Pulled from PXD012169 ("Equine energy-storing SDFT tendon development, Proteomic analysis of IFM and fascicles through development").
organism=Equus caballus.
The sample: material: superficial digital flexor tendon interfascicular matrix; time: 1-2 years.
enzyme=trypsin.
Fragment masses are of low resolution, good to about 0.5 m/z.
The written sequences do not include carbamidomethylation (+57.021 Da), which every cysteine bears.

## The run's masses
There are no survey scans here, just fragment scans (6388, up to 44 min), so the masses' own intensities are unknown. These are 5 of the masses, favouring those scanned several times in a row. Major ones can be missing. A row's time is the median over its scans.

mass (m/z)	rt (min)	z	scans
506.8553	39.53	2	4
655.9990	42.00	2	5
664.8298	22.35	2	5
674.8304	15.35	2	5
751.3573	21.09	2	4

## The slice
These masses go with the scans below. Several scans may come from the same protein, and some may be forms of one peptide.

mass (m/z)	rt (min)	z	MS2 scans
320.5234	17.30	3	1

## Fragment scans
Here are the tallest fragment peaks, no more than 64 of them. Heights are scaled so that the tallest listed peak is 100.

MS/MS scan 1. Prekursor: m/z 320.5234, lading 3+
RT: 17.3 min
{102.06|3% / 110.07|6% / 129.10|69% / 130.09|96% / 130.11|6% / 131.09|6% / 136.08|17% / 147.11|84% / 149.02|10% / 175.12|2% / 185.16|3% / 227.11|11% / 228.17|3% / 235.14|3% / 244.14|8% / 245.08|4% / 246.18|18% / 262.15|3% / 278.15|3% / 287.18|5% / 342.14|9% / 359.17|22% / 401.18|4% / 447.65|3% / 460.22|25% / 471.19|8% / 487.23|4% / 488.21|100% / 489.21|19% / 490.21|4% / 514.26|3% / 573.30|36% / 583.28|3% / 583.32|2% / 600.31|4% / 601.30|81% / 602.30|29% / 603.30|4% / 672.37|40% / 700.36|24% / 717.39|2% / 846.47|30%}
Assignments:
129.10 y1-H2O
130.09 y1-NH3
147.11 y1
235.14 b5-H2O²⁺
244.14 b5²⁺
246.18 y2
342.14 y3-H2O or y6-NH3²⁺
359.17 b4
401.18 y7²⁺
487.23 b5
583.28 b6-NH3
600.31 b6
601.30 y5
602.30 y5 13C
700.36 y6
Peptide matches:
- SATVQINVK [99%]
From: Protocadherin 17 (PCDH17, A0A3Q2GY88)

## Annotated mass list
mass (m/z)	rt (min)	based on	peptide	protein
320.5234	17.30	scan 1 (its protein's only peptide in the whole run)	SATVQINVK	PCDH17 (rests on one peptide)